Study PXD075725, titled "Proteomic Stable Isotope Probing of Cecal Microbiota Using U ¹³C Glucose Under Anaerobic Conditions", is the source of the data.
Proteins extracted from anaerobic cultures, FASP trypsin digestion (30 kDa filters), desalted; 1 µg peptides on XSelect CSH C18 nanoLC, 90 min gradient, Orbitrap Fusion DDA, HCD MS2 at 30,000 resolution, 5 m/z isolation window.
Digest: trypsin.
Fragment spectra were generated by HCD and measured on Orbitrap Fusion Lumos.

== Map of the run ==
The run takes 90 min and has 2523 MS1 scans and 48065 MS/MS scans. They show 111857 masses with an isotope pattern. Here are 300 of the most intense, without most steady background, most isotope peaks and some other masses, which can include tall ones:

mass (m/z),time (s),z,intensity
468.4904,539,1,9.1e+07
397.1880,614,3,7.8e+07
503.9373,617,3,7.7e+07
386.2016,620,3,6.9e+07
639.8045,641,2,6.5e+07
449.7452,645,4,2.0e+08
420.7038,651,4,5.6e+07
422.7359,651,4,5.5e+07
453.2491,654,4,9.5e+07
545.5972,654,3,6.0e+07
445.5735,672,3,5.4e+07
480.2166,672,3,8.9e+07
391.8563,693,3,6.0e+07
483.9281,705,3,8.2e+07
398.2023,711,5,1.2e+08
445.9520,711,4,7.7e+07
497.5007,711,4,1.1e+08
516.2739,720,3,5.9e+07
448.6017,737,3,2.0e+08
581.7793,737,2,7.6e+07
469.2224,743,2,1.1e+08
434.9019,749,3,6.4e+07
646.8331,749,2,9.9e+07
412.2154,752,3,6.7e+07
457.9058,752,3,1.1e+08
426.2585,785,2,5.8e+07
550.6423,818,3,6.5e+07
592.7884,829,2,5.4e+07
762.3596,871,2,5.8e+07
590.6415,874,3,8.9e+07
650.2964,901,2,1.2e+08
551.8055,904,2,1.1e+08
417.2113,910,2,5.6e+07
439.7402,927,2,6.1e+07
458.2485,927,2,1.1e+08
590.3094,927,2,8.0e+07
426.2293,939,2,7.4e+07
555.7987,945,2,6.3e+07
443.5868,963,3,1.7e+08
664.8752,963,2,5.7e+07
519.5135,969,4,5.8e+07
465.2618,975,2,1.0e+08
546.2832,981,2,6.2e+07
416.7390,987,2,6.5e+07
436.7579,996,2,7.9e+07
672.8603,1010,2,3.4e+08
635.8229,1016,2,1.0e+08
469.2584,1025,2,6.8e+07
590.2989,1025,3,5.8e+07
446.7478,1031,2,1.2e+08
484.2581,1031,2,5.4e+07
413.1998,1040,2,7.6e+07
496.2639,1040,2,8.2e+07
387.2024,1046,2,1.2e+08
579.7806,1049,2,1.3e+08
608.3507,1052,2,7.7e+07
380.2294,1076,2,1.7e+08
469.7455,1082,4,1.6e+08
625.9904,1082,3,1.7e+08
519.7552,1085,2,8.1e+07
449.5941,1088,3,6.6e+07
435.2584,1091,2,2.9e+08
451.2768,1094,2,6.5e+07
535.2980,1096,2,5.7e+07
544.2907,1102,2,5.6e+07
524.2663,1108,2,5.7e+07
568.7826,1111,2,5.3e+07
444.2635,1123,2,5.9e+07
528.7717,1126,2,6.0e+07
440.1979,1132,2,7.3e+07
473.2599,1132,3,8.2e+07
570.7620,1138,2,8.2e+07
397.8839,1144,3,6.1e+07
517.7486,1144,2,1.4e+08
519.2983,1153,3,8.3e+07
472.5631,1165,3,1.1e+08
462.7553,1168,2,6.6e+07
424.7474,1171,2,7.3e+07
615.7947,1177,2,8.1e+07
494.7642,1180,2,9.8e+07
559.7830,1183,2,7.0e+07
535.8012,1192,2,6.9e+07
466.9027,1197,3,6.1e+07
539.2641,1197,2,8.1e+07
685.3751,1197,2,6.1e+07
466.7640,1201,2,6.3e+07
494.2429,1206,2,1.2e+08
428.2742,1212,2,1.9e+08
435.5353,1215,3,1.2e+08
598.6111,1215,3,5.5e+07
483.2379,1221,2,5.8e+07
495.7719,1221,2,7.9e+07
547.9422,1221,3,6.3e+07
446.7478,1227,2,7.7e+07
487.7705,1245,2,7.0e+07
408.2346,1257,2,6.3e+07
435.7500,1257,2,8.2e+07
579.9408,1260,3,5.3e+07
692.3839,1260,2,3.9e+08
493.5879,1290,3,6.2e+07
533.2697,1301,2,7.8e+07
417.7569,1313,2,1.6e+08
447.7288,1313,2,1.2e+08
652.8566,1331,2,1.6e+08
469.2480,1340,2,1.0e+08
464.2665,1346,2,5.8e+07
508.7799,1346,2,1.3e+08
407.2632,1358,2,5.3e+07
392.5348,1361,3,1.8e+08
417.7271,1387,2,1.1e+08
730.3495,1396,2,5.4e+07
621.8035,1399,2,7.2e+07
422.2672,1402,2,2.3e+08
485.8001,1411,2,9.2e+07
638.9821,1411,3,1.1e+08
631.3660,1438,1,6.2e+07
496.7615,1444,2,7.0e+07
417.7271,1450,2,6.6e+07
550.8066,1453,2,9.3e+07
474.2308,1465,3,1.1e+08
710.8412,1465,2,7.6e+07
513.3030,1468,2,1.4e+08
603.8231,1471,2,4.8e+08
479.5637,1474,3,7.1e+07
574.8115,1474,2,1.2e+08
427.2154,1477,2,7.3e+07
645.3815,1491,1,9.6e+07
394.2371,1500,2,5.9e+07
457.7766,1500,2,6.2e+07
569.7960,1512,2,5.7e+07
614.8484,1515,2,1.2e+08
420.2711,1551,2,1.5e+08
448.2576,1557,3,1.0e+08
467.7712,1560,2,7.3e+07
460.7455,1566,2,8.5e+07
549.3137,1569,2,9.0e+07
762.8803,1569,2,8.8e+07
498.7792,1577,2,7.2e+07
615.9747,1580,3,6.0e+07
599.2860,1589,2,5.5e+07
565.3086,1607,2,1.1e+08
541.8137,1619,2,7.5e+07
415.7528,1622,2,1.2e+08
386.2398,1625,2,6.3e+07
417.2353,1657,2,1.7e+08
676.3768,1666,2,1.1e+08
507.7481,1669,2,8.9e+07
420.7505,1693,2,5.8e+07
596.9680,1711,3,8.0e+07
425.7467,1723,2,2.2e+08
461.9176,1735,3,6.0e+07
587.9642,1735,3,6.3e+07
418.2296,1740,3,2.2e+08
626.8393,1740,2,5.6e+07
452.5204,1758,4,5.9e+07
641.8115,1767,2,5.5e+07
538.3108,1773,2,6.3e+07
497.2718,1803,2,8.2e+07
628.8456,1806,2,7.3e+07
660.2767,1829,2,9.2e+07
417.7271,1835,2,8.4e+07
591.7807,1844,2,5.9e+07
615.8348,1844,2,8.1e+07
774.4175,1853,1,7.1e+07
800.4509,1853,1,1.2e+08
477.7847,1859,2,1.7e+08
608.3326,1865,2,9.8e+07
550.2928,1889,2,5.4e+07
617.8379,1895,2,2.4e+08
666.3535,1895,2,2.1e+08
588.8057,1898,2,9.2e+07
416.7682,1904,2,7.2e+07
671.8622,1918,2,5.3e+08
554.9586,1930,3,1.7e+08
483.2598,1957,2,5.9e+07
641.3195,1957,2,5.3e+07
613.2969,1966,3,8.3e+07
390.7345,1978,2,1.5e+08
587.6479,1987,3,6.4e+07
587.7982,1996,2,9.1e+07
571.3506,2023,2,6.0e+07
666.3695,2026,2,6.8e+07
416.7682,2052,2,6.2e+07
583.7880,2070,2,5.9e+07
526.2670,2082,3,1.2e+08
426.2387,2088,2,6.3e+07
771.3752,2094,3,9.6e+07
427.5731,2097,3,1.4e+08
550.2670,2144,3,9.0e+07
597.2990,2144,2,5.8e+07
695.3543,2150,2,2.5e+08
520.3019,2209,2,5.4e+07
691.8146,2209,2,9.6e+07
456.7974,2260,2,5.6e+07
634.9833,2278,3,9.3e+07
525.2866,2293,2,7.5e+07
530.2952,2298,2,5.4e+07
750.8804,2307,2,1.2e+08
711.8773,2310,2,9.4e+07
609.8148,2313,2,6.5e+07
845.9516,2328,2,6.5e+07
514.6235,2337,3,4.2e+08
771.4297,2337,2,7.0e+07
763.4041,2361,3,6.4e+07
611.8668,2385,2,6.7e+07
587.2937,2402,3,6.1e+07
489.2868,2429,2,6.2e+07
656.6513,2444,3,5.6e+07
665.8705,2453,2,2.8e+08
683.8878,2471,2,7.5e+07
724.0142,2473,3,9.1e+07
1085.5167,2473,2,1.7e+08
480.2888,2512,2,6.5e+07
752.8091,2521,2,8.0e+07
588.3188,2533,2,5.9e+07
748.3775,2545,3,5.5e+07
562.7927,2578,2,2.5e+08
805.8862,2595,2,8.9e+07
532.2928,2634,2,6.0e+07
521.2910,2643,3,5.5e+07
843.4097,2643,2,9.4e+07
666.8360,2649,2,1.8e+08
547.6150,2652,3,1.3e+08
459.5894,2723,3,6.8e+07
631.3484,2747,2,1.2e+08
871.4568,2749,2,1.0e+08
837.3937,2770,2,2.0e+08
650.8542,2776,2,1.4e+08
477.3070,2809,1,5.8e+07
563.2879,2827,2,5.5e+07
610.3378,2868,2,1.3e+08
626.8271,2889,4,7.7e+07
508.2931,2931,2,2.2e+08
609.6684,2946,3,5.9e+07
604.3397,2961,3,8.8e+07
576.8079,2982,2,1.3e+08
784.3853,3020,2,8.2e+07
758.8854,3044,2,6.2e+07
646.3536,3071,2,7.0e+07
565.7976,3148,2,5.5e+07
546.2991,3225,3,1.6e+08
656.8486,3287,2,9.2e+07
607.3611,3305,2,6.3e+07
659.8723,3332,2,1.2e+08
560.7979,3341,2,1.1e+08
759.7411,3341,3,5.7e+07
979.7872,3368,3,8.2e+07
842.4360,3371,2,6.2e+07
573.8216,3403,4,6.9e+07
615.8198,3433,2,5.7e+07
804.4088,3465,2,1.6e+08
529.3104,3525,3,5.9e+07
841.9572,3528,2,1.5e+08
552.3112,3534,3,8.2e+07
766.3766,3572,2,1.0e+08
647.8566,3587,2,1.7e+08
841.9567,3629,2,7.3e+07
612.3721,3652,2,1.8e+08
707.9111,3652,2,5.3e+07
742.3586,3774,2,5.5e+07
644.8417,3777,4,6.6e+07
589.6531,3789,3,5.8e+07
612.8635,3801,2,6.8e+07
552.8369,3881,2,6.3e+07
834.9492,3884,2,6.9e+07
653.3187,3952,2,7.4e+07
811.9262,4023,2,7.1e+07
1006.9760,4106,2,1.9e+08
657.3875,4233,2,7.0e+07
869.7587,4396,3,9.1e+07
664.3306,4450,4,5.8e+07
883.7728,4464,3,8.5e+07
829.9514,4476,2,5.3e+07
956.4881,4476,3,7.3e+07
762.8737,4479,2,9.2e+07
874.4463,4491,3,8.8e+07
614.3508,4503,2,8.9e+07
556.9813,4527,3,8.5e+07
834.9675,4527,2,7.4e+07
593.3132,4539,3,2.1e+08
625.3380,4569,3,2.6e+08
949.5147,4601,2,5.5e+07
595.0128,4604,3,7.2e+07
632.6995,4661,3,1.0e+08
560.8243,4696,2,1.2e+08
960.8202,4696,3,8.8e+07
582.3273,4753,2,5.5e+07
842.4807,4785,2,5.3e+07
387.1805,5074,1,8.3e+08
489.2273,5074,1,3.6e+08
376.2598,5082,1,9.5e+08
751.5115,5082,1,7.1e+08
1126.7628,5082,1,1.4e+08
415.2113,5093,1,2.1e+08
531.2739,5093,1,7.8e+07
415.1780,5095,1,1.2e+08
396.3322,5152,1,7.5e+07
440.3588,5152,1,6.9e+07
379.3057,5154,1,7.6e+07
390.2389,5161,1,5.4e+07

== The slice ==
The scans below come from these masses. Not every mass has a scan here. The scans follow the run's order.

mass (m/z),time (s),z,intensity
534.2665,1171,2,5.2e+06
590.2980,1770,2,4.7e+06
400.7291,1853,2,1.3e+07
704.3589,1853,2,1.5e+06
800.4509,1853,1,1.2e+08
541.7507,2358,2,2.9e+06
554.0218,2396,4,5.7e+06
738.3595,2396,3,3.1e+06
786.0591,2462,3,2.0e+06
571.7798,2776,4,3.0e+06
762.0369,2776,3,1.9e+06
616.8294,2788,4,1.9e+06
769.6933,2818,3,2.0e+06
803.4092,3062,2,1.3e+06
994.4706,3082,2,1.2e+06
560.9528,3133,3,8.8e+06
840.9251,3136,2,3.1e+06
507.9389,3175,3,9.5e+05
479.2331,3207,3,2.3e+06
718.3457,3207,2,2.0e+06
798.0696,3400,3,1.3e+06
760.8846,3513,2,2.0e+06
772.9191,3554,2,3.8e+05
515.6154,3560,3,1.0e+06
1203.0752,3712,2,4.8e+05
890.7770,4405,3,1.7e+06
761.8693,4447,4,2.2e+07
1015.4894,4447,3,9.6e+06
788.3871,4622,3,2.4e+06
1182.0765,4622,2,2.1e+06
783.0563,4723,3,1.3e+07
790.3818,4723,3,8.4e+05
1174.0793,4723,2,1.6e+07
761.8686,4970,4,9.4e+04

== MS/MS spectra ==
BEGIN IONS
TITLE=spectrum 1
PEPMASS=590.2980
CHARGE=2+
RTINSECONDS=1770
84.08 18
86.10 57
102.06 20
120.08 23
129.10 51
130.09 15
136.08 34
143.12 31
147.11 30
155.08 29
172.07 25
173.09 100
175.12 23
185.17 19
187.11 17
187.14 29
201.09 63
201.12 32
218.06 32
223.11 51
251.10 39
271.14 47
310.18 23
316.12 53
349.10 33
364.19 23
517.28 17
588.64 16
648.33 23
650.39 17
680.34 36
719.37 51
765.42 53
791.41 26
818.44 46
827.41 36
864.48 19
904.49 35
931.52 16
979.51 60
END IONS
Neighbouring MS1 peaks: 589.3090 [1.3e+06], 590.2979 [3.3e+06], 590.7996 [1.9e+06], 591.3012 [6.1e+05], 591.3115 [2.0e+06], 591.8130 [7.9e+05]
Sequences that fit:
* AEDVDLQVYK 0.99
Ions assigned: 84.08 Imm-K-NH3 | 86.10 Imm-L/I | 102.06 Imm-E | 129.10 y1-H2O | 130.09 y1-NH3 | 136.08 Imm-Y | 147.11 y1 | 173.09 a2 | 201.09 b2 | 310.18 y2 | 316.12 b3 | 650.39 y5 | 765.42 y6 | 864.48 y7 | 979.51 y8

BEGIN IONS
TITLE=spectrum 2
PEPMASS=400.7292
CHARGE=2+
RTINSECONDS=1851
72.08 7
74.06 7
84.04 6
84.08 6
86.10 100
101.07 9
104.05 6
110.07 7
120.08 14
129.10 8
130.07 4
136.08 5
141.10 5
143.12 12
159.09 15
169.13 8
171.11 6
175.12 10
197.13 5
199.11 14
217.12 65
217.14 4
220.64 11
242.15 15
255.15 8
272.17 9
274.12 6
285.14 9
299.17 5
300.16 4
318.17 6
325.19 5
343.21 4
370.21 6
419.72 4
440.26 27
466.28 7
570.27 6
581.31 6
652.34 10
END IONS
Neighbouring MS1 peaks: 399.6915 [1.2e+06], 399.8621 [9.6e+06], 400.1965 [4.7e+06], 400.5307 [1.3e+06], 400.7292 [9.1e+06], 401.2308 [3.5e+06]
Sequences that fit:
* AGIQLTPT 0.95
Ions assigned: 74.06 Imm-T | 84.04 Imm-Q-NH3 | 86.10 Imm-L/I | 101.07 a2 | 143.12 int GI-CO | 171.11 int GI | 199.11 y2-H2O | 217.12 y2 | 242.15 b3 | 299.17 int GIQ | 300.16 y3-H2O | 318.17 y3 | 370.21 b4

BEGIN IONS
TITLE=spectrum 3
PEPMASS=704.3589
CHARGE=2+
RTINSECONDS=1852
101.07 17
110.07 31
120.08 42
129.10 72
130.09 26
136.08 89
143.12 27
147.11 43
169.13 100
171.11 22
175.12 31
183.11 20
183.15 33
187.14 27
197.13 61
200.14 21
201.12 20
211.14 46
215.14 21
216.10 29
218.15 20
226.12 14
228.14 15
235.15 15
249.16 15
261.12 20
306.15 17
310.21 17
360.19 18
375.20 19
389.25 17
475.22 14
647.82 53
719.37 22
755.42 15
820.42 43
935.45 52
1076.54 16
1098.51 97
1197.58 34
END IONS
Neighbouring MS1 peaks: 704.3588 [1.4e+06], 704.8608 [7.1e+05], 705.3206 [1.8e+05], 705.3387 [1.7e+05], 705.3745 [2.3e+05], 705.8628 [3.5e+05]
Sequences that fit:
* IPVYDTSQDTIR 0.99
Ions assigned: 101.07 Imm-Q | 136.08 Imm-Y | 169.13 int PV-CO | 175.12 y1 | 183.15 a2 | 187.14 int TI-CO | 197.13 int PV | 211.14 b2 | 215.14 int TI | 216.10 int SQ | 310.21 b3 | 360.19 int PVY | 389.25 y3 | 475.22 int PVYD | 647.82 y11 2+ | 719.37 y6 | 820.42 y7 | 935.45 y8 | 1098.51 y9 | 1197.58 y10

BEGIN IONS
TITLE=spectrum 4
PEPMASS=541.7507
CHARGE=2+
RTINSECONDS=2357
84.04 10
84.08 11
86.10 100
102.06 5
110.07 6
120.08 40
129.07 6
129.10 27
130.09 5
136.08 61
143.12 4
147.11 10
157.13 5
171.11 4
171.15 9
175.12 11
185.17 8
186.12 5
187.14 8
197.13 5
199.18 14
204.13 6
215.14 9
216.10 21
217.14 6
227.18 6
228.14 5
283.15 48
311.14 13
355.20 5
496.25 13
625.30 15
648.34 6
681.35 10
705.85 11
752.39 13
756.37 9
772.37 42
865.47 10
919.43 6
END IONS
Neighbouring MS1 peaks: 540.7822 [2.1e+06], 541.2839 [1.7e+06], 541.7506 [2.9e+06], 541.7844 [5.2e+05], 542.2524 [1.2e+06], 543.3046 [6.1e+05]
Sequences that fit:
* YFFEASYR 0.99
Ions assigned: 84.04 Imm-E-H2O | 102.06 Imm-E | 120.08 Imm-F | 136.08 Imm-Y | 175.12 y1 | 283.15 a2 | 311.14 b2 | 496.25 y4 | 625.30 y5 | 772.37 y6 | 919.43 y7

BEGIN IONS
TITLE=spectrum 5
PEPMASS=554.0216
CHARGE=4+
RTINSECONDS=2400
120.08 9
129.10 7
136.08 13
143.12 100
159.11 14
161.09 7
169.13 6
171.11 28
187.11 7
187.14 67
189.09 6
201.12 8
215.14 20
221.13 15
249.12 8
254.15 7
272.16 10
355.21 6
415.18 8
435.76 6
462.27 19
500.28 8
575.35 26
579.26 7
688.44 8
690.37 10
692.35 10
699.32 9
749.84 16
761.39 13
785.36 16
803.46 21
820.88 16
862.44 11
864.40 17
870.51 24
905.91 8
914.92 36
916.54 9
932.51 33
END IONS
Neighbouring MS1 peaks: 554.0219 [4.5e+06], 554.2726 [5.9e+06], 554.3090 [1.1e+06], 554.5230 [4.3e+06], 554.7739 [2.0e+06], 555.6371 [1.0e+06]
Sequences that fit:
* GITITSAATTC(cam)HWTLEDHAK 0.90
Ions assigned: 129.10 y1-H2O | 143.12 a2 | 161.09 int TS-CO | 171.11 b2 | 187.14 int IT-CO | 189.09 int TS | 201.12 y2-NH3 | 215.14 int IT | 254.15 b3-H2O | 272.16 b3 | 355.21 y3 | 699.32 y11 2+ | 749.84 y12 2+ | 785.36 y13 2+ | 820.88 y14 2+ | 864.40 y15 2+ | 905.91 y16-H2O 2+ | 914.92 y16 2+

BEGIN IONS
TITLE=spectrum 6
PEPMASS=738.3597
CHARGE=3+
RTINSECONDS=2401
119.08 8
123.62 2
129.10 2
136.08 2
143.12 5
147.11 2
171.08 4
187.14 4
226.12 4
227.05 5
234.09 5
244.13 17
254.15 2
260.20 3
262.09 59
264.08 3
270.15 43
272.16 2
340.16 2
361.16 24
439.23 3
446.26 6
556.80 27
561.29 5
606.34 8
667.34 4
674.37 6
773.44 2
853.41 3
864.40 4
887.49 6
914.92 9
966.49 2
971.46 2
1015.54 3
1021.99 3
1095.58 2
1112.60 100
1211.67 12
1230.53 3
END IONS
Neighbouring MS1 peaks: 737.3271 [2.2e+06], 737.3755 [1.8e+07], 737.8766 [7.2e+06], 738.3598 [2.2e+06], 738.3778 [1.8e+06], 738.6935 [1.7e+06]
Same neutral mass as scan 5, at another charge and at about the same time. Shared peaks include scan 5's b3, y15 2+ and y16 2+.
Sequences that fit:
* GITITSAATTC(cam)HWTLEDHAK 0.90
Ions assigned: 129.10 y1-H2O | 143.12 a2 | 147.11 y1 | 254.15 b3-H2O | 272.16 b3 | 864.40 y15 2+ | 914.92 y16 2+ | 971.46 y17 2+ | 1021.99 y18 2+
Probable co-eluting peptide: TC(cam)VPQNVIDGELK (2+, m/z 736.87): 260.20 y2 | 262.09 b2 | 361.16 b3 | 446.26 y4 | 561.29 y5 | 674.37 y6 | 773.44 y7 | 887.49 y8 | 1015.54 y9 | 1112.60 y10 | 1211.67 y11

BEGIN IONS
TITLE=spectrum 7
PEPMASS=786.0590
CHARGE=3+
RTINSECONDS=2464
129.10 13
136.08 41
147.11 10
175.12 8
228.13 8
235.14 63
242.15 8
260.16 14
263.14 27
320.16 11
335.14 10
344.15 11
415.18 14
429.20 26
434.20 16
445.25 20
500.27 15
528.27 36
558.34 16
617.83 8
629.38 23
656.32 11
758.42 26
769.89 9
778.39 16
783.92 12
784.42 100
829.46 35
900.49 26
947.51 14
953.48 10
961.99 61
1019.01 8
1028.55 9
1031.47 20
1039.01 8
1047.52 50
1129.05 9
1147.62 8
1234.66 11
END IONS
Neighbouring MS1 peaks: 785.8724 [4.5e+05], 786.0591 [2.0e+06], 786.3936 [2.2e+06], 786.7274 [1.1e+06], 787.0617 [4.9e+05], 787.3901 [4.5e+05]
Sequences that fit: unknown

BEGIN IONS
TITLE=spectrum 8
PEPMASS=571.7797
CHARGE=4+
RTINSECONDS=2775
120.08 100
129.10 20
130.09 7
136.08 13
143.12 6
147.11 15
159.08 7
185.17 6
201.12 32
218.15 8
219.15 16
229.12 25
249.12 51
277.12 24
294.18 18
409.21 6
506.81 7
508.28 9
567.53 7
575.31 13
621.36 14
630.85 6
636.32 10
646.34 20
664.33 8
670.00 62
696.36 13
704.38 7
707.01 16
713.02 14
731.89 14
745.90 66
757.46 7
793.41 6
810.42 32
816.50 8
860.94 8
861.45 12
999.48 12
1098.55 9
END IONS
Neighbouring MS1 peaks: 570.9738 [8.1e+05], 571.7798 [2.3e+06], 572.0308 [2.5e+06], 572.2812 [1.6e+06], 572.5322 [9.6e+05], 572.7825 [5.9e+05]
Sequences that fit:
* FETGEGLEKKEENFAEEVAK 0.90
Ions assigned: 120.08 Imm-F | 129.10 y1-H2O | 130.09 y1-NH3 | 147.11 y1 | 159.08 int TG | 201.12 y2-NH3 | 218.15 y2 | 229.12 int EV | 249.12 a2 | 277.12 b2 | 567.53 parent-NH3 4+ | 575.31 y5 | 636.32 y17 3+ | 646.34 y6 | 670.00 y18 3+ | 713.02 y19 3+ | 793.41 y7 | 860.94 y15 2+ | 861.45 y15 2+ M+1

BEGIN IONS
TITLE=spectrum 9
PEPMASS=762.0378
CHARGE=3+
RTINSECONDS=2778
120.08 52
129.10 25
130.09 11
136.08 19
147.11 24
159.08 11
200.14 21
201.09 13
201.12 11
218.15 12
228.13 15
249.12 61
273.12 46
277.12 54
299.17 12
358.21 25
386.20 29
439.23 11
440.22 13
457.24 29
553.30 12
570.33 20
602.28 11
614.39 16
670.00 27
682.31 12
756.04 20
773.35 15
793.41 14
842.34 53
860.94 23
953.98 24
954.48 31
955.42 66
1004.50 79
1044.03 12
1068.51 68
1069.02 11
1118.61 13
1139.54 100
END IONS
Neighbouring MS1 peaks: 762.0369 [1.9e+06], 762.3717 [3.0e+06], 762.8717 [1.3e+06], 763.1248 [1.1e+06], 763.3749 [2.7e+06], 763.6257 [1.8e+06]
Same neutral mass as scan 8, at another charge and at about the same time. Shared peaks include that scan's b2, y1, y2, y7, y15 2+ and y18 3+.
Sequences that fit:
* FETGEGLEKKEENFAEEVAK 0.90
Ions assigned: 120.08 Imm-F | 129.10 y1-H2O | 130.09 y1-NH3 | 147.11 y1 | 200.14 y2-H2O | 201.12 y2-NH3 | 218.15 y2 | 249.12 a2 | 277.12 b2 | 670.00 y18 3+ | 756.04 parent-H2O 3+ | 793.41 y7 | 860.94 y15 2+ | 953.98 y17 2+ | 954.48 y17 2+ M+1 | 1004.50 y18 2+ | 1069.02 y19 2+

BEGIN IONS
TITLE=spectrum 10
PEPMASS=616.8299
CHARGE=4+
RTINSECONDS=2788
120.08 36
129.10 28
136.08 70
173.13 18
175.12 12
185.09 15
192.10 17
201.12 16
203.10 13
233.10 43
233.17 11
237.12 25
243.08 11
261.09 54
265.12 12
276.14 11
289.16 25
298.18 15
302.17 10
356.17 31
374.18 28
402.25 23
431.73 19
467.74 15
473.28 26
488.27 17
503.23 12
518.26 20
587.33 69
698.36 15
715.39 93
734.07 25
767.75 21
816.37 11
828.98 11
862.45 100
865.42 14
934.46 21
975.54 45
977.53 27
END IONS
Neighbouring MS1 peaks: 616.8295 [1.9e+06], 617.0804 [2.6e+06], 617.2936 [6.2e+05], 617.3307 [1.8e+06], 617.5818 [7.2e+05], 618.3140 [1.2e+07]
Sequences that fit:
* YTGDNEKPVLLKEPLNYTEIK 0.60
* none of these 0.40
Ions assigned: 129.10 y1-H2O | 136.08 Imm-Y | 237.12 a2 | 265.12 b2 | 734.07 y19 3+ | 767.75 y20 3+ | 828.98 y14 2+ | 977.53 y8

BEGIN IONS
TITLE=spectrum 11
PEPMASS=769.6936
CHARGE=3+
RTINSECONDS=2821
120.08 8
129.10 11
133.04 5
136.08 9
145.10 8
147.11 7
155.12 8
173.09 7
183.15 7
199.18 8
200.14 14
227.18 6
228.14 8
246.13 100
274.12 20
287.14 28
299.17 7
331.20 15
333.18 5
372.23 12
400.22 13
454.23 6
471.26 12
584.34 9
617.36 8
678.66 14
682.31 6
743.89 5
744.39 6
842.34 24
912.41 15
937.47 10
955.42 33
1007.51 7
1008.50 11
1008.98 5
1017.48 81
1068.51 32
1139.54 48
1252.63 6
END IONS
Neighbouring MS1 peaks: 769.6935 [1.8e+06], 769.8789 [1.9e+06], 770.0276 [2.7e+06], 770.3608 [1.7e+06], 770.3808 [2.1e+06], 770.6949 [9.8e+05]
Sequences that fit:
* C(cam)IPLSGEEEEGVC(cam)MVTGKPSK 0.90
Ions assigned: 129.10 y1-H2O | 133.04 a1 | 147.11 y1 | 246.13 a2 | 274.12 b2 | 331.20 y3 | 617.36 y6 | 678.66 y19 3+ | 912.41 y17 2+ | 1007.51 y9 | 1017.48 y19 2+
Probable co-eluting peptide: TANIALIC(cam)YADGEK (2+, m/z 769.88): 173.09 b2 | 287.14 b3 | 333.18 y3 | 400.22 b4 | 471.26 b5 | 584.34 b6 | 682.31 y6 | 842.34 y7 | 955.42 y8 | 1068.51 y9 | 1139.54 y10 | 1252.63 y11

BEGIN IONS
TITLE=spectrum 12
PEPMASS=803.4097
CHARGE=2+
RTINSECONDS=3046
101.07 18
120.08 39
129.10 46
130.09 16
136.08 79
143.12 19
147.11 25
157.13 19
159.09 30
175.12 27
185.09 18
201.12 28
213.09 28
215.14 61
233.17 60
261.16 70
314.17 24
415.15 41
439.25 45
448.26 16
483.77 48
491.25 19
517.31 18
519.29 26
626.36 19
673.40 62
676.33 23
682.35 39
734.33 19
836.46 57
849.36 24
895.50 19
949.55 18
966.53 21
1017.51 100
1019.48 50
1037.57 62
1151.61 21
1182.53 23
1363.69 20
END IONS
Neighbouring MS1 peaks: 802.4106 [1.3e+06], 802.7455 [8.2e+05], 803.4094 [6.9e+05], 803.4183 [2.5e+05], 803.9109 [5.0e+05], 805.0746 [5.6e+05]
Sequences that fit:
* EIPDSDLYGVQTLR 0.99
Ions assigned: 101.07 Imm-Q | 136.08 Imm-Y | 175.12 y1 | 215.14 a2 | 415.15 int PDSD | 517.31 y4 | 673.40 y6 | 682.35 y12 2+ | 836.46 y7 | 949.55 y8 | 1151.61 y10 | 1363.69 y12

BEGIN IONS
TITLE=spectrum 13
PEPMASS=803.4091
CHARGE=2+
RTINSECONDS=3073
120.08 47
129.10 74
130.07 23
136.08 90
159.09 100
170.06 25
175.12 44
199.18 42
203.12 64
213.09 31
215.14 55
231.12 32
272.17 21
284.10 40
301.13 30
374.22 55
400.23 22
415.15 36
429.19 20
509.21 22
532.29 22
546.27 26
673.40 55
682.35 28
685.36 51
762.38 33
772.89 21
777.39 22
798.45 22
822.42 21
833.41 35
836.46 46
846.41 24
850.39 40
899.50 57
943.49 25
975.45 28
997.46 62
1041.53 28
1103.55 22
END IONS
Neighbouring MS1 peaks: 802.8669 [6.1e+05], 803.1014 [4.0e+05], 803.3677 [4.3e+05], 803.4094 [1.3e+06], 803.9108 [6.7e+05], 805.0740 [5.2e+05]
Same precursor as scan 12 and at about the same time. Recurring here: scan 12's y1, y6, y7 and y12 2+.
Sequences that fit:
* EIPDSDLYGVQTLR 0.90
Ions assigned: 136.08 Imm-Y | 175.12 y1 | 215.14 a2 | 415.15 int PDSD | 673.40 y6 | 682.35 y12 2+ | 836.46 y7
Probable co-eluting peptide: FSAM(ox)LDQLGIDQPR (2+, m/z 803.90): 272.17 y2 | 400.23 y3 | 685.36 y6 | 798.45 y7 | 1041.53 y9

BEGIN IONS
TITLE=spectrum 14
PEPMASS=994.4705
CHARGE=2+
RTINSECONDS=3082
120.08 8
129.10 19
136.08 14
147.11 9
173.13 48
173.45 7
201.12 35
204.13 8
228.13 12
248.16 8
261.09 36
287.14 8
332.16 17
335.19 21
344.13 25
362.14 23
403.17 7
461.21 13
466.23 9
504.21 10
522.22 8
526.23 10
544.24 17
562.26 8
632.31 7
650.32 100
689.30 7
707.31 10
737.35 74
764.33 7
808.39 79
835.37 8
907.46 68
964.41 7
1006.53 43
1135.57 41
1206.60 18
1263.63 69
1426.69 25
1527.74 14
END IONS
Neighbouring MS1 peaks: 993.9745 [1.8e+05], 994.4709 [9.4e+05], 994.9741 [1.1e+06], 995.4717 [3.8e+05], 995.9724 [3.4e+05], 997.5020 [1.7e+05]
Sequences that fit:
* SIMETYGAEVVASPSMSTK 0.99
Ions assigned: 129.10 y1-H2O | 136.08 Imm-Y | 147.11 y1 | 173.13 a2 | 201.12 b2 | 248.16 y2 | 261.09 int ME | 332.16 b3 | 335.19 y3 | 344.13 int MET-H2O | 362.14 int MET | 403.17 int SPSM | 461.21 b4 | 466.23 y4 | 504.21 int PSMST | 544.24 b5-H2O | 562.26 b5 | 650.32 y6 | 707.31 b6-H2O | 737.35 y7 | 764.33 b7-H2O | 808.39 y8 | 835.37 b8-H2O | 907.46 y9 | 964.41 b9-H2O | 1006.53 y10 | 1135.57 y11 | 1206.60 y12 | 1263.63 y13 | 1426.69 y14 | 1527.74 y15

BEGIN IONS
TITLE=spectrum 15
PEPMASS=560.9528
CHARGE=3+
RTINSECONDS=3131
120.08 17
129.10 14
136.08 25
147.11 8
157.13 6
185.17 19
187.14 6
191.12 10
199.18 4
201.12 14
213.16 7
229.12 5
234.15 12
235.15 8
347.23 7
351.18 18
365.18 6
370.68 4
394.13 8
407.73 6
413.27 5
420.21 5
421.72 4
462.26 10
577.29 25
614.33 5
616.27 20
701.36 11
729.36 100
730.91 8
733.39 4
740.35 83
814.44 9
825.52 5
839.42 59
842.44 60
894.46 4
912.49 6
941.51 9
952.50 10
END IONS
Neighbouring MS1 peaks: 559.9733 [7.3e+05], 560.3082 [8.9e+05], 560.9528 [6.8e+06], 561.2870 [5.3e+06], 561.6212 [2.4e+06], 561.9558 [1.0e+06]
Sequences that fit:
* DTGRDALIVYDDLSK 0.99
Ions assigned: 129.10 y1-H2O | 136.08 Imm-Y | 147.11 y1 | 185.17 int IV-CO | 201.12 int LS | 213.16 int IV | 229.12 int DL | 234.15 y2 | 347.23 y3 | 365.18 b7 2+ | 370.68 y6 2+ | 394.13 int YDD | 420.21 y7 2+ | 421.72 b8 2+ | 462.26 y4 | 577.29 y5 | 616.27 b6 | 701.36 a7 | 729.36 b7 | 740.35 y6 | 814.44 a8 | 839.42 y7 | 842.44 b8 | 941.51 b9 | 952.50 y8

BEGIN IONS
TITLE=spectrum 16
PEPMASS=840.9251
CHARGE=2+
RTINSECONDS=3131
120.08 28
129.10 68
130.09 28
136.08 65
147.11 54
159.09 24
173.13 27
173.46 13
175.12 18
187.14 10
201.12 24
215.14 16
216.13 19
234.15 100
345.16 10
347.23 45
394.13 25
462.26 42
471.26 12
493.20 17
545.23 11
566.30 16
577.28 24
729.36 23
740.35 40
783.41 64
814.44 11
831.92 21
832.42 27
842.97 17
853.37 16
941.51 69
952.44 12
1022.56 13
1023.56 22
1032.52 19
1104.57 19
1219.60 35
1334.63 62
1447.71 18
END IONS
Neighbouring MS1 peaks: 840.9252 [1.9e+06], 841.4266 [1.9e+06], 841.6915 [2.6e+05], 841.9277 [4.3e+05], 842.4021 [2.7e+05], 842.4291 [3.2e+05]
Same neutral mass as scan 15, at another charge and at about the same time. The peaks in common include that scan's b7, b9, y1, y2, y3, y4, y5 and y6.
Sequences that fit:
* DTGRDALIVYDDLSK 0.99
Ions assigned: 129.10 y1-H2O | 130.09 y1-NH3 | 136.08 Imm-Y | 147.11 y1 | 173.13 int LS-CO | 201.12 int LS | 216.13 y2-H2O | 234.15 y2 | 347.23 y3 | 394.13 int YDD | 462.26 y4 | 471.26 b9 2+ | 493.20 int VYDD | 545.23 b5 | 577.28 y5 | 729.36 b7 | 740.35 y6 | 783.41 y14 2+ | 831.92 parent-H2O 2+ | 832.42 parent-H2O 2+ M+1 | 941.51 b9 | 1104.57 b10 | 1219.60 b11 | 1334.63 b12 | 1447.71 b13

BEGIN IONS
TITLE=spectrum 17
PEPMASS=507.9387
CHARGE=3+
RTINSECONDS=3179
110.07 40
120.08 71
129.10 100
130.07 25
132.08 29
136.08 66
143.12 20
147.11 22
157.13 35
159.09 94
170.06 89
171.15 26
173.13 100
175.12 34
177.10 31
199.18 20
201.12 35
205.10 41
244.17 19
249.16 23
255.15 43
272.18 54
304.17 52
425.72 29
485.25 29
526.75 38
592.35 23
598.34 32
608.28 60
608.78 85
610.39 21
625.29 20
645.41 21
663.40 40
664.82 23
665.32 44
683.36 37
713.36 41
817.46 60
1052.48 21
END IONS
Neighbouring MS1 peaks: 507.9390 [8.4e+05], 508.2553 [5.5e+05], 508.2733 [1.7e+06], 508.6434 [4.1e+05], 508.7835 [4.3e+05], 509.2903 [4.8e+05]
Sequences that fit:
* GVNDDIAHADLLLR 0.60
* none of these 0.40
Ions assigned: 110.07 Imm-H | 129.10 a2 | 175.12 y1 | 683.36 y12 2+

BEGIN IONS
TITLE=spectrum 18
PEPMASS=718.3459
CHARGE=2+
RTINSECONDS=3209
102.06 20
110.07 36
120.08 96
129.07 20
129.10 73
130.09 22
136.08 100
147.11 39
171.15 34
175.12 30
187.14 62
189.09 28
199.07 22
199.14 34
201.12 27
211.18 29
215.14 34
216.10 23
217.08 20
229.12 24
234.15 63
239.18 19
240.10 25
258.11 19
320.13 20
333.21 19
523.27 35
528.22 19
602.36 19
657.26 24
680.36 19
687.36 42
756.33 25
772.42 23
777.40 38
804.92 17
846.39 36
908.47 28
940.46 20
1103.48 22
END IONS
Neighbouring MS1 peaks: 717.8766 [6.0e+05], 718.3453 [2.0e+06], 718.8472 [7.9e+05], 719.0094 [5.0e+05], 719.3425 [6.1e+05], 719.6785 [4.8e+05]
Sequences that fit:
* GDFAHEVFAEVSK 0.99
Ions assigned: 102.06 Imm-E | 110.07 Imm-H | 120.08 Imm-F | 129.10 y1-H2O | 130.09 y1-NH3 | 147.11 y1 | 234.15 y2 | 320.13 b3 | 333.21 y3 | 523.27 y9 2+ | 528.22 b5 | 657.26 b6 | 680.36 y6 | 756.33 b7 | 908.47 y8 | 1103.48 b10

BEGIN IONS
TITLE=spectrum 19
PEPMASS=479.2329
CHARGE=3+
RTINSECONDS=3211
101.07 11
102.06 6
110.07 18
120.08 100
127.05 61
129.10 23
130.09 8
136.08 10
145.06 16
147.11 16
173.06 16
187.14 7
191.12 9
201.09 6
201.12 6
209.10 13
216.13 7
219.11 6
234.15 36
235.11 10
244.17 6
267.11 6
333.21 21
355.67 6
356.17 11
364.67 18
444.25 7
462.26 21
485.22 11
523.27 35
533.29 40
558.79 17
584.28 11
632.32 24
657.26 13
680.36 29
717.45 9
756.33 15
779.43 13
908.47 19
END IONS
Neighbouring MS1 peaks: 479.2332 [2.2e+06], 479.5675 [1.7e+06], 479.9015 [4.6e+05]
The same neutral mass as scan 18, in a different charge state and at about the same time. Shared peaks include scan 18's b6, b7, y1, y2, y3, y6, y8 and y9 2+.
Sequences that fit:
* GDFAHEVFAEVSK 0.99
Ions assigned: 102.06 Imm-E | 110.07 Imm-H | 120.08 Imm-F | 129.10 y1-H2O | 130.09 y1-NH3 | 145.06 a2 | 147.11 y1 | 173.06 b2 | 191.12 int FA-CO | 201.09 int AE | 209.10 int AH | 216.13 y2-H2O | 219.11 int FA | 234.15 y2 | 267.11 int HE | 333.21 y3 | 356.17 int FAH | 444.25 y4-H2O | 462.26 y4 | 485.22 int FAHE | 523.27 y9 2+ | 533.29 y5 | 558.79 y10 2+ | 632.32 y11 2+ | 657.26 b6 | 680.36 y6 | 756.33 b7 | 779.43 y7 | 908.47 y8

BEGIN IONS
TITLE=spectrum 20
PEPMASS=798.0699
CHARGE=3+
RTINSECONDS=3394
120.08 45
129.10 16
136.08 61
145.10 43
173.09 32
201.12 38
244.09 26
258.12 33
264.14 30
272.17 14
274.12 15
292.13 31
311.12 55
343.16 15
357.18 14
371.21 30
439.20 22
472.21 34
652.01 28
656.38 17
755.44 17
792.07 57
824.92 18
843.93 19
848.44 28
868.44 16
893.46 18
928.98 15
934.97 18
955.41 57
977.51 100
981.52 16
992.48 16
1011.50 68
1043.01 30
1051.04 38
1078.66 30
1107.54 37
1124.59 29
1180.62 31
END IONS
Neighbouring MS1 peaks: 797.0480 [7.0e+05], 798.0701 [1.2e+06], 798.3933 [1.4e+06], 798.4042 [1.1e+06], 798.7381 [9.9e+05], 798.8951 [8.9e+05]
Sequences that fit:
* QYFPAVETGLREC(cam)VQEGPLAK 0.90
Ions assigned: 120.08 Imm-F | 129.10 y1-H2O | 136.08 Imm-Y | 201.12 y2-NH3 | 264.14 a2 | 274.12 b2-H2O | 292.13 b2 | 357.18 int VQE | 439.20 b3 | 652.01 y18 3+ | 792.07 parent-H2O 3+ | 843.93 y15 2+ | 893.46 y16 2+ | 928.98 y17 2+ | 977.51 y18 2+ | 1051.04 y19 2+

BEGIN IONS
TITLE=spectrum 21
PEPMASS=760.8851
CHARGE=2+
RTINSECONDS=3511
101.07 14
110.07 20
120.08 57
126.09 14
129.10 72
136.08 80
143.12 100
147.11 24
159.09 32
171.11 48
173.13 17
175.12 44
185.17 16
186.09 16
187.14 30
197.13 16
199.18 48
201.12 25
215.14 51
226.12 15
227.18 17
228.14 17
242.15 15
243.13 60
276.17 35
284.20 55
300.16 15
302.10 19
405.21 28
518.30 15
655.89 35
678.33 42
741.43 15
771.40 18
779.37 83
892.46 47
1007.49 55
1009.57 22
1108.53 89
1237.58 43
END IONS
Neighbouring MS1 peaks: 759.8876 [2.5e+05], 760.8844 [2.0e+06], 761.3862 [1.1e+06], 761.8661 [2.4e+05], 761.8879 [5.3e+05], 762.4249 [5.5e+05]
Sequences that fit:
* GILETDLTC(cam)IETR 0.99
Ions assigned: 143.12 a2 | 171.11 b2 | 175.12 y1 | 187.14 int LT-CO | 197.13 int LT-H2O | 199.18 int IL-CO | 215.14 int LT | 227.18 int IL | 243.13 int LE | 276.17 y2 | 284.20 b3 | 405.21 y3 | 518.30 y4 | 678.33 y5 | 779.37 y6 | 892.46 y7 | 1007.49 y8 | 1108.53 y9 | 1237.58 y10

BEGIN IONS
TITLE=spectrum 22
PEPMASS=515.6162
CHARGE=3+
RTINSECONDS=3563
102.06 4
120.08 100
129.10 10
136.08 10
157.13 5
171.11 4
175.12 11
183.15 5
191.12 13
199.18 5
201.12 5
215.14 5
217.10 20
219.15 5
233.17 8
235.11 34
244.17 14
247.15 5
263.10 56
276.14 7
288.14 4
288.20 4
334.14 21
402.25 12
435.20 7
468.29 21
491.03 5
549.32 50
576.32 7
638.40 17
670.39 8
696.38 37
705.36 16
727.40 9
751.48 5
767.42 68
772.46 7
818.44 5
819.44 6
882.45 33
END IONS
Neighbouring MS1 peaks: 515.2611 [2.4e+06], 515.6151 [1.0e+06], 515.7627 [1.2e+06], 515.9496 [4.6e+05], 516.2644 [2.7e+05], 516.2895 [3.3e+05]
Sequences that fit:
* VKDIAEAIENFAPK 0.85
* none of these 0.15
Ions assigned: 102.06 Imm-E | 120.08 Imm-F | 129.10 y1-H2O | 244.17 y2 | 576.32 y5 | 705.36 y6 | 727.40 b7 | 818.44 y7
Probable co-eluting peptide: FDAFFNIR (2+, m/z 515.26): 175.12 y1 | 263.10 b2 | 288.20 y2 | 334.14 b3 | 402.25 y3 | 549.32 y4 | 696.38 y5 | 767.42 y6 | 882.45 y7

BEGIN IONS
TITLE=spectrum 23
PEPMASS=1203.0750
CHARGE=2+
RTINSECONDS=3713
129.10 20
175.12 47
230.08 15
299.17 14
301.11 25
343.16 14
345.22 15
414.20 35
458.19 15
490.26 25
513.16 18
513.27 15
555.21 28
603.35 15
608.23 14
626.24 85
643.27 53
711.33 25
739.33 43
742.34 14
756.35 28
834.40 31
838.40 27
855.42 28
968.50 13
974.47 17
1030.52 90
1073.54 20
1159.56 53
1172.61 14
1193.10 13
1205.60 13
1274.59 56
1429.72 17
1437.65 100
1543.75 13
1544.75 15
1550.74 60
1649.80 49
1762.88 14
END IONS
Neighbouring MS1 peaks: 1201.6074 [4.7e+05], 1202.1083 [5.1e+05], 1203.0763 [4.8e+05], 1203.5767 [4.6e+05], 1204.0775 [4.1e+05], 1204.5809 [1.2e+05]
Sequences that fit:
* GGDIDNAIVIYDEPVSQESIDR 0.99
Ions assigned: 175.12 y1 | 230.08 b3 | 299.17 int NAI | 301.11 int DNA | 343.16 b4 | 414.20 int IDNA | 458.19 b5 | 490.26 y4 | 555.21 b6-NH3 | 626.24 b7-NH3 | 643.27 b7 | 739.33 b8-NH3 | 756.35 b8 | 834.40 y7 | 838.40 b9-NH3 | 855.42 b9 | 968.50 b10 | 1030.52 y9 | 1159.56 y10 | 1274.59 y11 | 1437.65 y12 | 1550.74 y13 | 1649.80 y14 | 1762.88 y15
Probable co-eluting peptide: FKDVLQQNGAEVVNEEAWGLR (2+, m/z 1201.61): 345.22 y3 | 603.35 b5 | 974.47 y8 | 1073.54 y9 | 1172.61 y10 | 1429.72 y13 | 1543.75 y14

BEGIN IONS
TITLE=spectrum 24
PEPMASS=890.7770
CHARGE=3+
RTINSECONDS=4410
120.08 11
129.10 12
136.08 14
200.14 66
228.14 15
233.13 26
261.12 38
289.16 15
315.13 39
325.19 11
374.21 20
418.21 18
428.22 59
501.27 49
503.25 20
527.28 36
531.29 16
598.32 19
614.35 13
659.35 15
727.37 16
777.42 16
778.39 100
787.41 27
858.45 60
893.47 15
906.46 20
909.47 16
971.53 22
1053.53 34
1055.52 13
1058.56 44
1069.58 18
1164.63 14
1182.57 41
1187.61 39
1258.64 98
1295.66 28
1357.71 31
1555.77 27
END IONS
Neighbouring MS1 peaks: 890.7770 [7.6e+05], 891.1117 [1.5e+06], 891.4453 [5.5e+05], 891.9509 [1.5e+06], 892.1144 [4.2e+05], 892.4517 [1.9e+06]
Sequences that fit:
* KM(ox)GAQTAEANFNAGVAAAEQSIAYLK 0.50
* none of these 0.50
Ions assigned: 120.08 Imm-F | 129.10 y1-H2O | 136.08 Imm-Y | 1164.63 y11

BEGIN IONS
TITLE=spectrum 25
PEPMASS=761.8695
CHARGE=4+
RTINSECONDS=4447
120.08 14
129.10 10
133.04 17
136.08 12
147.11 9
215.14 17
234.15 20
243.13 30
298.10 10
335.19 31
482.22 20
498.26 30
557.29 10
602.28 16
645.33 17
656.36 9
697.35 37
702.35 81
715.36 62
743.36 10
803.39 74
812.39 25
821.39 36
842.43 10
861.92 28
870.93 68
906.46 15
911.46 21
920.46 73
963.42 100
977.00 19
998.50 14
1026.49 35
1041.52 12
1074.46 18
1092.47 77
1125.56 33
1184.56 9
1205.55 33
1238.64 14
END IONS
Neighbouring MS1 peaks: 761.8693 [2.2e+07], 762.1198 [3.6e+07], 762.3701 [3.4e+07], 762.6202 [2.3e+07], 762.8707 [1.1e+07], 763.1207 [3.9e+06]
Sequences that fit:
* EADASKLPWGEKDVDVVLEC(cam)TGFYTSK 0.99
Ions assigned: 120.08 Imm-F | 129.10 y1-H2O | 133.04 Imm-C(cam) | 136.08 Imm-Y | 147.11 y1 | 215.14 int LE-CO | 234.15 y2 | 243.13 int LE | 298.10 b3-H2O | 335.19 y3 | 482.22 y8 2+ | 498.26 y4 | 602.28 b6 | 645.33 y5 | 697.35 b7-H2O | 702.35 y6 | 715.36 b7 | 803.39 y7 | 812.39 b15-H2O 2+ | 821.39 b15 2+ | 861.92 b16-H2O 2+ | 870.93 b16 2+ | 911.46 b17-H2O 2+ | 920.46 b17 2+ | 963.42 y8 | 977.00 b18 2+ | 998.50 b9 | 1041.52 b19 2+ | 1074.46 y9-H2O | 1092.47 y9 | 1184.56 b11 | 1205.55 y10

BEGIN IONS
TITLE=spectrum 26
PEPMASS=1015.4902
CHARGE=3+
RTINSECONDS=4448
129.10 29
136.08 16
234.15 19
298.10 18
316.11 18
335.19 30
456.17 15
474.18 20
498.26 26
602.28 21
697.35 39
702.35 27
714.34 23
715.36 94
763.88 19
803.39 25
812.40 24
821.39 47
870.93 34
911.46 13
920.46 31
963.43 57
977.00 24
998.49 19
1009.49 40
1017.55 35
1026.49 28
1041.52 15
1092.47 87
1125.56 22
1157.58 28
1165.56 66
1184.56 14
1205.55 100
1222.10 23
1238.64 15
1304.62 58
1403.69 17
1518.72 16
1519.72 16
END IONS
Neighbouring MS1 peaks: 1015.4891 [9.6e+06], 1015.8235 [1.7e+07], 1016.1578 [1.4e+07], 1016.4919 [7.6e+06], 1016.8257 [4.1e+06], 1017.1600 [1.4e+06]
The same neutral mass as scan 25, in a different charge state and at about the same time. Recurring here: scan 25's y2, y3, y4, y6, y7, y8, y9 and y10.
Sequences that fit:
* EADASKLPWGEKDVDVVLEC(cam)TGFYTSK 0.99
Ions assigned: 129.10 y1-H2O | 136.08 Imm-Y | 234.15 y2 | 298.10 b3-H2O | 316.11 b3 | 335.19 y3 | 456.17 b5-H2O | 474.18 b5 | 498.26 y4 | 602.28 b6 | 697.35 b7-H2O | 702.35 y6 | 714.34 b13 2+ | 715.36 b7 | 763.88 b14 2+ | 803.39 y7 | 821.39 b15 2+ | 870.93 b16 2+ | 911.46 b17-H2O 2+ | 920.46 b17 2+ | 963.43 y8 | 977.00 b18 2+ | 998.49 b9 | 1009.49 parent-H2O 3+ | 1041.52 b19 2+ | 1092.47 y9 | 1165.56 y20 2+ | 1184.56 b11 | 1205.55 y10 | 1222.10 y21 2+ | 1304.62 y11 | 1403.69 y12 | 1518.72 y13 | 1519.72 y13 M+1

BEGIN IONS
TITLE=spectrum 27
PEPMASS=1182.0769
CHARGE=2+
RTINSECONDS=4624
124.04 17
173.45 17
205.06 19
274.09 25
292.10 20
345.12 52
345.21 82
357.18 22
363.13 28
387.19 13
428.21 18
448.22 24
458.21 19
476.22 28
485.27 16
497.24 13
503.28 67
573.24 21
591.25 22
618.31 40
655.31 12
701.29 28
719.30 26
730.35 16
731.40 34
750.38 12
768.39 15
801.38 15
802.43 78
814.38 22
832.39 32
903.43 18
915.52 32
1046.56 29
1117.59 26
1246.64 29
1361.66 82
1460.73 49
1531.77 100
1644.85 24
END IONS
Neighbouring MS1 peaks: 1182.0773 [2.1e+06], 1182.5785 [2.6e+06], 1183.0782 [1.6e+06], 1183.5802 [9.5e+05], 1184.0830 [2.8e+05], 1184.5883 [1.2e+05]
Sequences that fit:
* GM(ox)SALDQIAVDEAMIALDGTPTK 0.99
Ions assigned: 205.06 b2 | 274.09 b3-H2O | 292.10 b3 | 345.12 b4-H2O | 345.21 y3 | 357.18 int LDQ | 363.13 b4 | 387.19 int SALD | 428.21 int ALDQ | 448.22 a5 | 458.21 b5-H2O | 476.22 b5 | 485.27 y5-H2O | 503.28 y5 | 573.24 b6-H2O | 591.25 b6 | 618.31 y6 | 655.31 b7-CH4SO | 701.29 b7-H2O | 719.30 b7 | 731.40 y7 | 768.39 b8-CH4SO | 802.43 y8 | 814.38 b8-H2O | 832.39 b8 | 903.43 b9 | 915.52 y9 | 1046.56 y10 | 1117.59 y11 | 1246.64 y12 | 1361.66 y13 | 1460.73 y14 | 1531.77 y15 | 1644.85 y16

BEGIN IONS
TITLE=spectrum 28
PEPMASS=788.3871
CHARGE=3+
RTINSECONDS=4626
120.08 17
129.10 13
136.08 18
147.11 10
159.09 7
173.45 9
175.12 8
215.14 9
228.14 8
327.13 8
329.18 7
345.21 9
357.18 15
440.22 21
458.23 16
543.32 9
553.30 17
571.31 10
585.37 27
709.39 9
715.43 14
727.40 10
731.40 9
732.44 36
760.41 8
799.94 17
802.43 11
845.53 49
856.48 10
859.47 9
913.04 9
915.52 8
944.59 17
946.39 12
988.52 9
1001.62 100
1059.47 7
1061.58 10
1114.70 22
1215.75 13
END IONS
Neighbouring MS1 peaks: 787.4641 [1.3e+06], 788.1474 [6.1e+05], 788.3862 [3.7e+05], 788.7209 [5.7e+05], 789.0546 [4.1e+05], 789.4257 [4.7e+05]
Sequences that fit:
* GMSALDQIAVDEAM(ox)IALDGTPTK 0.35
* GM(ox)SALDQIAVDEAMIALDGTPTK 0.20
* none of these 0.45
Ions assigned for the leading candidate: 129.10 y1-H2O | 147.11 y1 | 345.21 y3 | 731.40 y7 | 802.43 y8 | 915.52 y9

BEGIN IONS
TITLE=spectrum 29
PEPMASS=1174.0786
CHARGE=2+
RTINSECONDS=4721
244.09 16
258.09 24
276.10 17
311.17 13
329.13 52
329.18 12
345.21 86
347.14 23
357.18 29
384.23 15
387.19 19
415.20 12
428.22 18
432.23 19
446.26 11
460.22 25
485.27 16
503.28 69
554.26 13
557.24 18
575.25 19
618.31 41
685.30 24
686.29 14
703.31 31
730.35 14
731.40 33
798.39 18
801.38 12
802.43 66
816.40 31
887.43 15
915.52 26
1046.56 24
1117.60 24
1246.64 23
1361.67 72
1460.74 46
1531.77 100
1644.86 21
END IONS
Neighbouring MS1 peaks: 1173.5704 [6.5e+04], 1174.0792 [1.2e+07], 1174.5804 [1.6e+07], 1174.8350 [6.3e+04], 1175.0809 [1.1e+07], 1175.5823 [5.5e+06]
Compared with scan 27, the neutral mass is about 16.00 Da lighter. The peaks in common include that scan's y9, y10, y11, y12, y13, y14, y15 and y16. Moved by the same mass: that scan's b3 to 276.10, b4 to 347.14, b5 to 460.22, b6 to 575.25, b7 to 703.31.
Sequences that fit:
* GMSALDQIAVDEAMIALDGTPTK 0.99
Ions assigned: 244.09 int DQ | 258.09 b3-H2O | 276.10 b3 | 329.13 b4-H2O | 345.21 y3 | 347.14 b4 | 357.18 int LDQ | 387.19 int SALD | 428.22 int ALDQ | 432.23 a5 | 446.26 y4 | 460.22 b5 | 485.27 y5-H2O | 503.28 y5 | 557.24 b6-H2O | 575.25 b6 | 618.31 y6 | 685.30 b7-H2O | 703.31 b7 | 731.40 y7 | 798.39 b8-H2O | 802.43 y8 | 816.40 b8 | 887.43 b9 | 915.52 y9 | 1046.56 y10 | 1117.60 y11 | 1246.64 y12 | 1361.67 y13 | 1460.74 y14 | 1531.77 y15 | 1644.86 y16

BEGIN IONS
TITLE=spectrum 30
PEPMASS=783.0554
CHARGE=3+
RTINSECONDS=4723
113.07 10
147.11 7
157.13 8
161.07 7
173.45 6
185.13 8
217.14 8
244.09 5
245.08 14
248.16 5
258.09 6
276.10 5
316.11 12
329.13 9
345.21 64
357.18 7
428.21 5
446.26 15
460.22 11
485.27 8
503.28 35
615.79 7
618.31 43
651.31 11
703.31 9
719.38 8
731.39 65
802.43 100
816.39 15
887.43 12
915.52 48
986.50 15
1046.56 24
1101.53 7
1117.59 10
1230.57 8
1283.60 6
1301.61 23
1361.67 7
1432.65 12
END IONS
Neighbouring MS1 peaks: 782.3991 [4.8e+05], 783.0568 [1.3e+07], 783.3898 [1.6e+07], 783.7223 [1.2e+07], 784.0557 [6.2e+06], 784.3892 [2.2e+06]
Same neutral mass as scan 29, in a different charge state and at about the same time. Shared peaks include that scan's y5, y6, y7, y8, y9, y10, y11 and y13.
Sequences that fit:
* GMSALDQIAVDEAMIALDGTPTK 0.99
Ions assigned: 147.11 y1 | 157.13 int AL-CO | 161.07 a2 | 185.13 int AL | 244.09 int DQ | 245.08 int DE | 248.16 y2 | 258.09 b3-H2O | 276.10 b3 | 316.11 int DEA | 329.13 b4-H2O | 345.21 y3 | 357.18 int LDQ | 428.21 int ALDQ | 446.26 y4 | 460.22 b5 | 485.27 y5-H2O | 503.28 y5 | 618.31 y6 | 703.31 b7 | 731.39 y7 | 802.43 y8 | 816.39 b8 | 887.43 b9 | 915.52 y9 | 986.50 b10 | 1046.56 y10 | 1101.53 b11 | 1117.59 y11 | 1230.57 b12 | 1283.60 b13-H2O | 1301.61 b13 | 1361.67 y13 | 1432.65 b14

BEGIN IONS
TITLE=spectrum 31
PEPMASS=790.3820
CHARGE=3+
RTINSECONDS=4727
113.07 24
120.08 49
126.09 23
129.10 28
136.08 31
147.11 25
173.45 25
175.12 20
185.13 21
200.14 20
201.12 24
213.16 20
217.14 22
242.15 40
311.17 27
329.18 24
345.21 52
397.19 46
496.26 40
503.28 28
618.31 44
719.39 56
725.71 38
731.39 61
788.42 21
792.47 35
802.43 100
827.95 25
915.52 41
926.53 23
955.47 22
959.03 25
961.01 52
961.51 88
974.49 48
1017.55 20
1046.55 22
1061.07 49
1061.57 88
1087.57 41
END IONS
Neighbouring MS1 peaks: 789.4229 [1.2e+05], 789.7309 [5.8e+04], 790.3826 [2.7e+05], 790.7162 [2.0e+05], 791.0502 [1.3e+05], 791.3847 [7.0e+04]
Sequences that fit:
* GMSALDQIAVDEAMIALDGTPTK with a sodium ion in place of a proton (+21.982 Da); the site is not settled 0.40
* none of these 0.60
Ions assigned: 129.10 y1-H2O | 147.11 y1 | 345.21 y3 | 503.28 y5 | 618.31 y6 | 731.39 y7 | 802.43 y8 | 915.52 y9 | 955.47 y18 2+ | 1046.55 y10

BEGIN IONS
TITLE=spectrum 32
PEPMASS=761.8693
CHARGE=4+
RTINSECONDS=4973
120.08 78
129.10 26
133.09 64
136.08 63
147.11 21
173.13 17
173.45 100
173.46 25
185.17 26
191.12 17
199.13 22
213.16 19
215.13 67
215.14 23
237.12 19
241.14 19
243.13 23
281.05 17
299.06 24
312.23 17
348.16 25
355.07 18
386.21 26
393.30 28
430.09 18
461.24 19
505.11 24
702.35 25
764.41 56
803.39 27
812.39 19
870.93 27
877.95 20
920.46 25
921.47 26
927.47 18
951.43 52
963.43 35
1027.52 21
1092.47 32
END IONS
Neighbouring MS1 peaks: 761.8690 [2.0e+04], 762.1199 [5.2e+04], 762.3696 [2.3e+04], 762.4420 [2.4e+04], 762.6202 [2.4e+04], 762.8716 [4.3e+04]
Same neutral mass as scan 26, in a different charge state, but 9 min later. Shared peaks include that scan's b16 2+, b17 2+, y6, y7, y8 and y9.
Sequences that fit:
* EADASKLPWGEKDVDVVLEC(cam)TGFYTSK 0.90
Ions assigned: 120.08 Imm-F | 129.10 y1-H2O | 136.08 Imm-Y | 147.11 y1 | 312.23 int VVL | 702.35 y6 | 803.39 y7 | 812.39 b15-H2O 2+ | 870.93 b16 2+ | 920.46 b17 2+ | 963.43 y8 | 1092.47 y9

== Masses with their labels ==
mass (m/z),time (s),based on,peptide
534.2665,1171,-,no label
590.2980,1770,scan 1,AEDVDLQVYK
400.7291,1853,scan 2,AGIQLTPT
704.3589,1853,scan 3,IPVYDTSQDTIR
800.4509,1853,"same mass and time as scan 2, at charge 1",AGIQLTPT
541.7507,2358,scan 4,YFFEASYR
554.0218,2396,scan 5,GITITSAATTC(cam)HWTLEDHAK
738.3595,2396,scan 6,GITITSAATTC(cam)HWTLEDHAK
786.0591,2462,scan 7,no label
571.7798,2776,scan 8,FETGEGLEKKEENFAEEVAK
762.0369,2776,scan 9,FETGEGLEKKEENFAEEVAK
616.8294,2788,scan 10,YTGDNEKPVLLKEPLNYTEIK (uncertain)
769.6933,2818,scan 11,C(cam)IPLSGEEEEGVC(cam)MVTGKPSK
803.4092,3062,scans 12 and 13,EIPDSDLYGVQTLR
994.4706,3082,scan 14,SIMETYGAEVVASPSMSTK
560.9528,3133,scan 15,DTGRDALIVYDDLSK
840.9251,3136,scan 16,DTGRDALIVYDDLSK
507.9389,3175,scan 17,GVNDDIAHADLLLR (uncertain)
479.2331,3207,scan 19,GDFAHEVFAEVSK
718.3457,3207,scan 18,GDFAHEVFAEVSK
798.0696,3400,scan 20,QYFPAVETGLREC(cam)VQEGPLAK
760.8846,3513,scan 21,GILETDLTC(cam)IETR
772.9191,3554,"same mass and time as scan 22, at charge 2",VKDIAEAIENFAPK
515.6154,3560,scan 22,VKDIAEAIENFAPK
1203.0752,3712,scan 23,GGDIDNAIVIYDEPVSQESIDR
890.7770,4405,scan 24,KM(ox)GAQTAEANFNAGVAAAEQSIAYLK (uncertain)
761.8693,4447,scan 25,EADASKLPWGEKDVDVVLEC(cam)TGFYTSK
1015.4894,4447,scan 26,EADASKLPWGEKDVDVVLEC(cam)TGFYTSK
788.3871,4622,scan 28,GMSALDQIAVDEAM(ox)IALDGTPTK (only a guess)
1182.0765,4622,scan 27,GM(ox)SALDQIAVDEAMIALDGTPTK
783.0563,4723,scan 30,GMSALDQIAVDEAMIALDGTPTK
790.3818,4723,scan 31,GMSALDQIAVDEAMIALDGTPTK + a sodium ion in place of a proton (+21.982 Da) (site open) (only a guess)
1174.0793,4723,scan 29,GMSALDQIAVDEAMIALDGTPTK
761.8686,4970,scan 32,EADASKLPWGEKDVDVVLEC(cam)TGFYTSK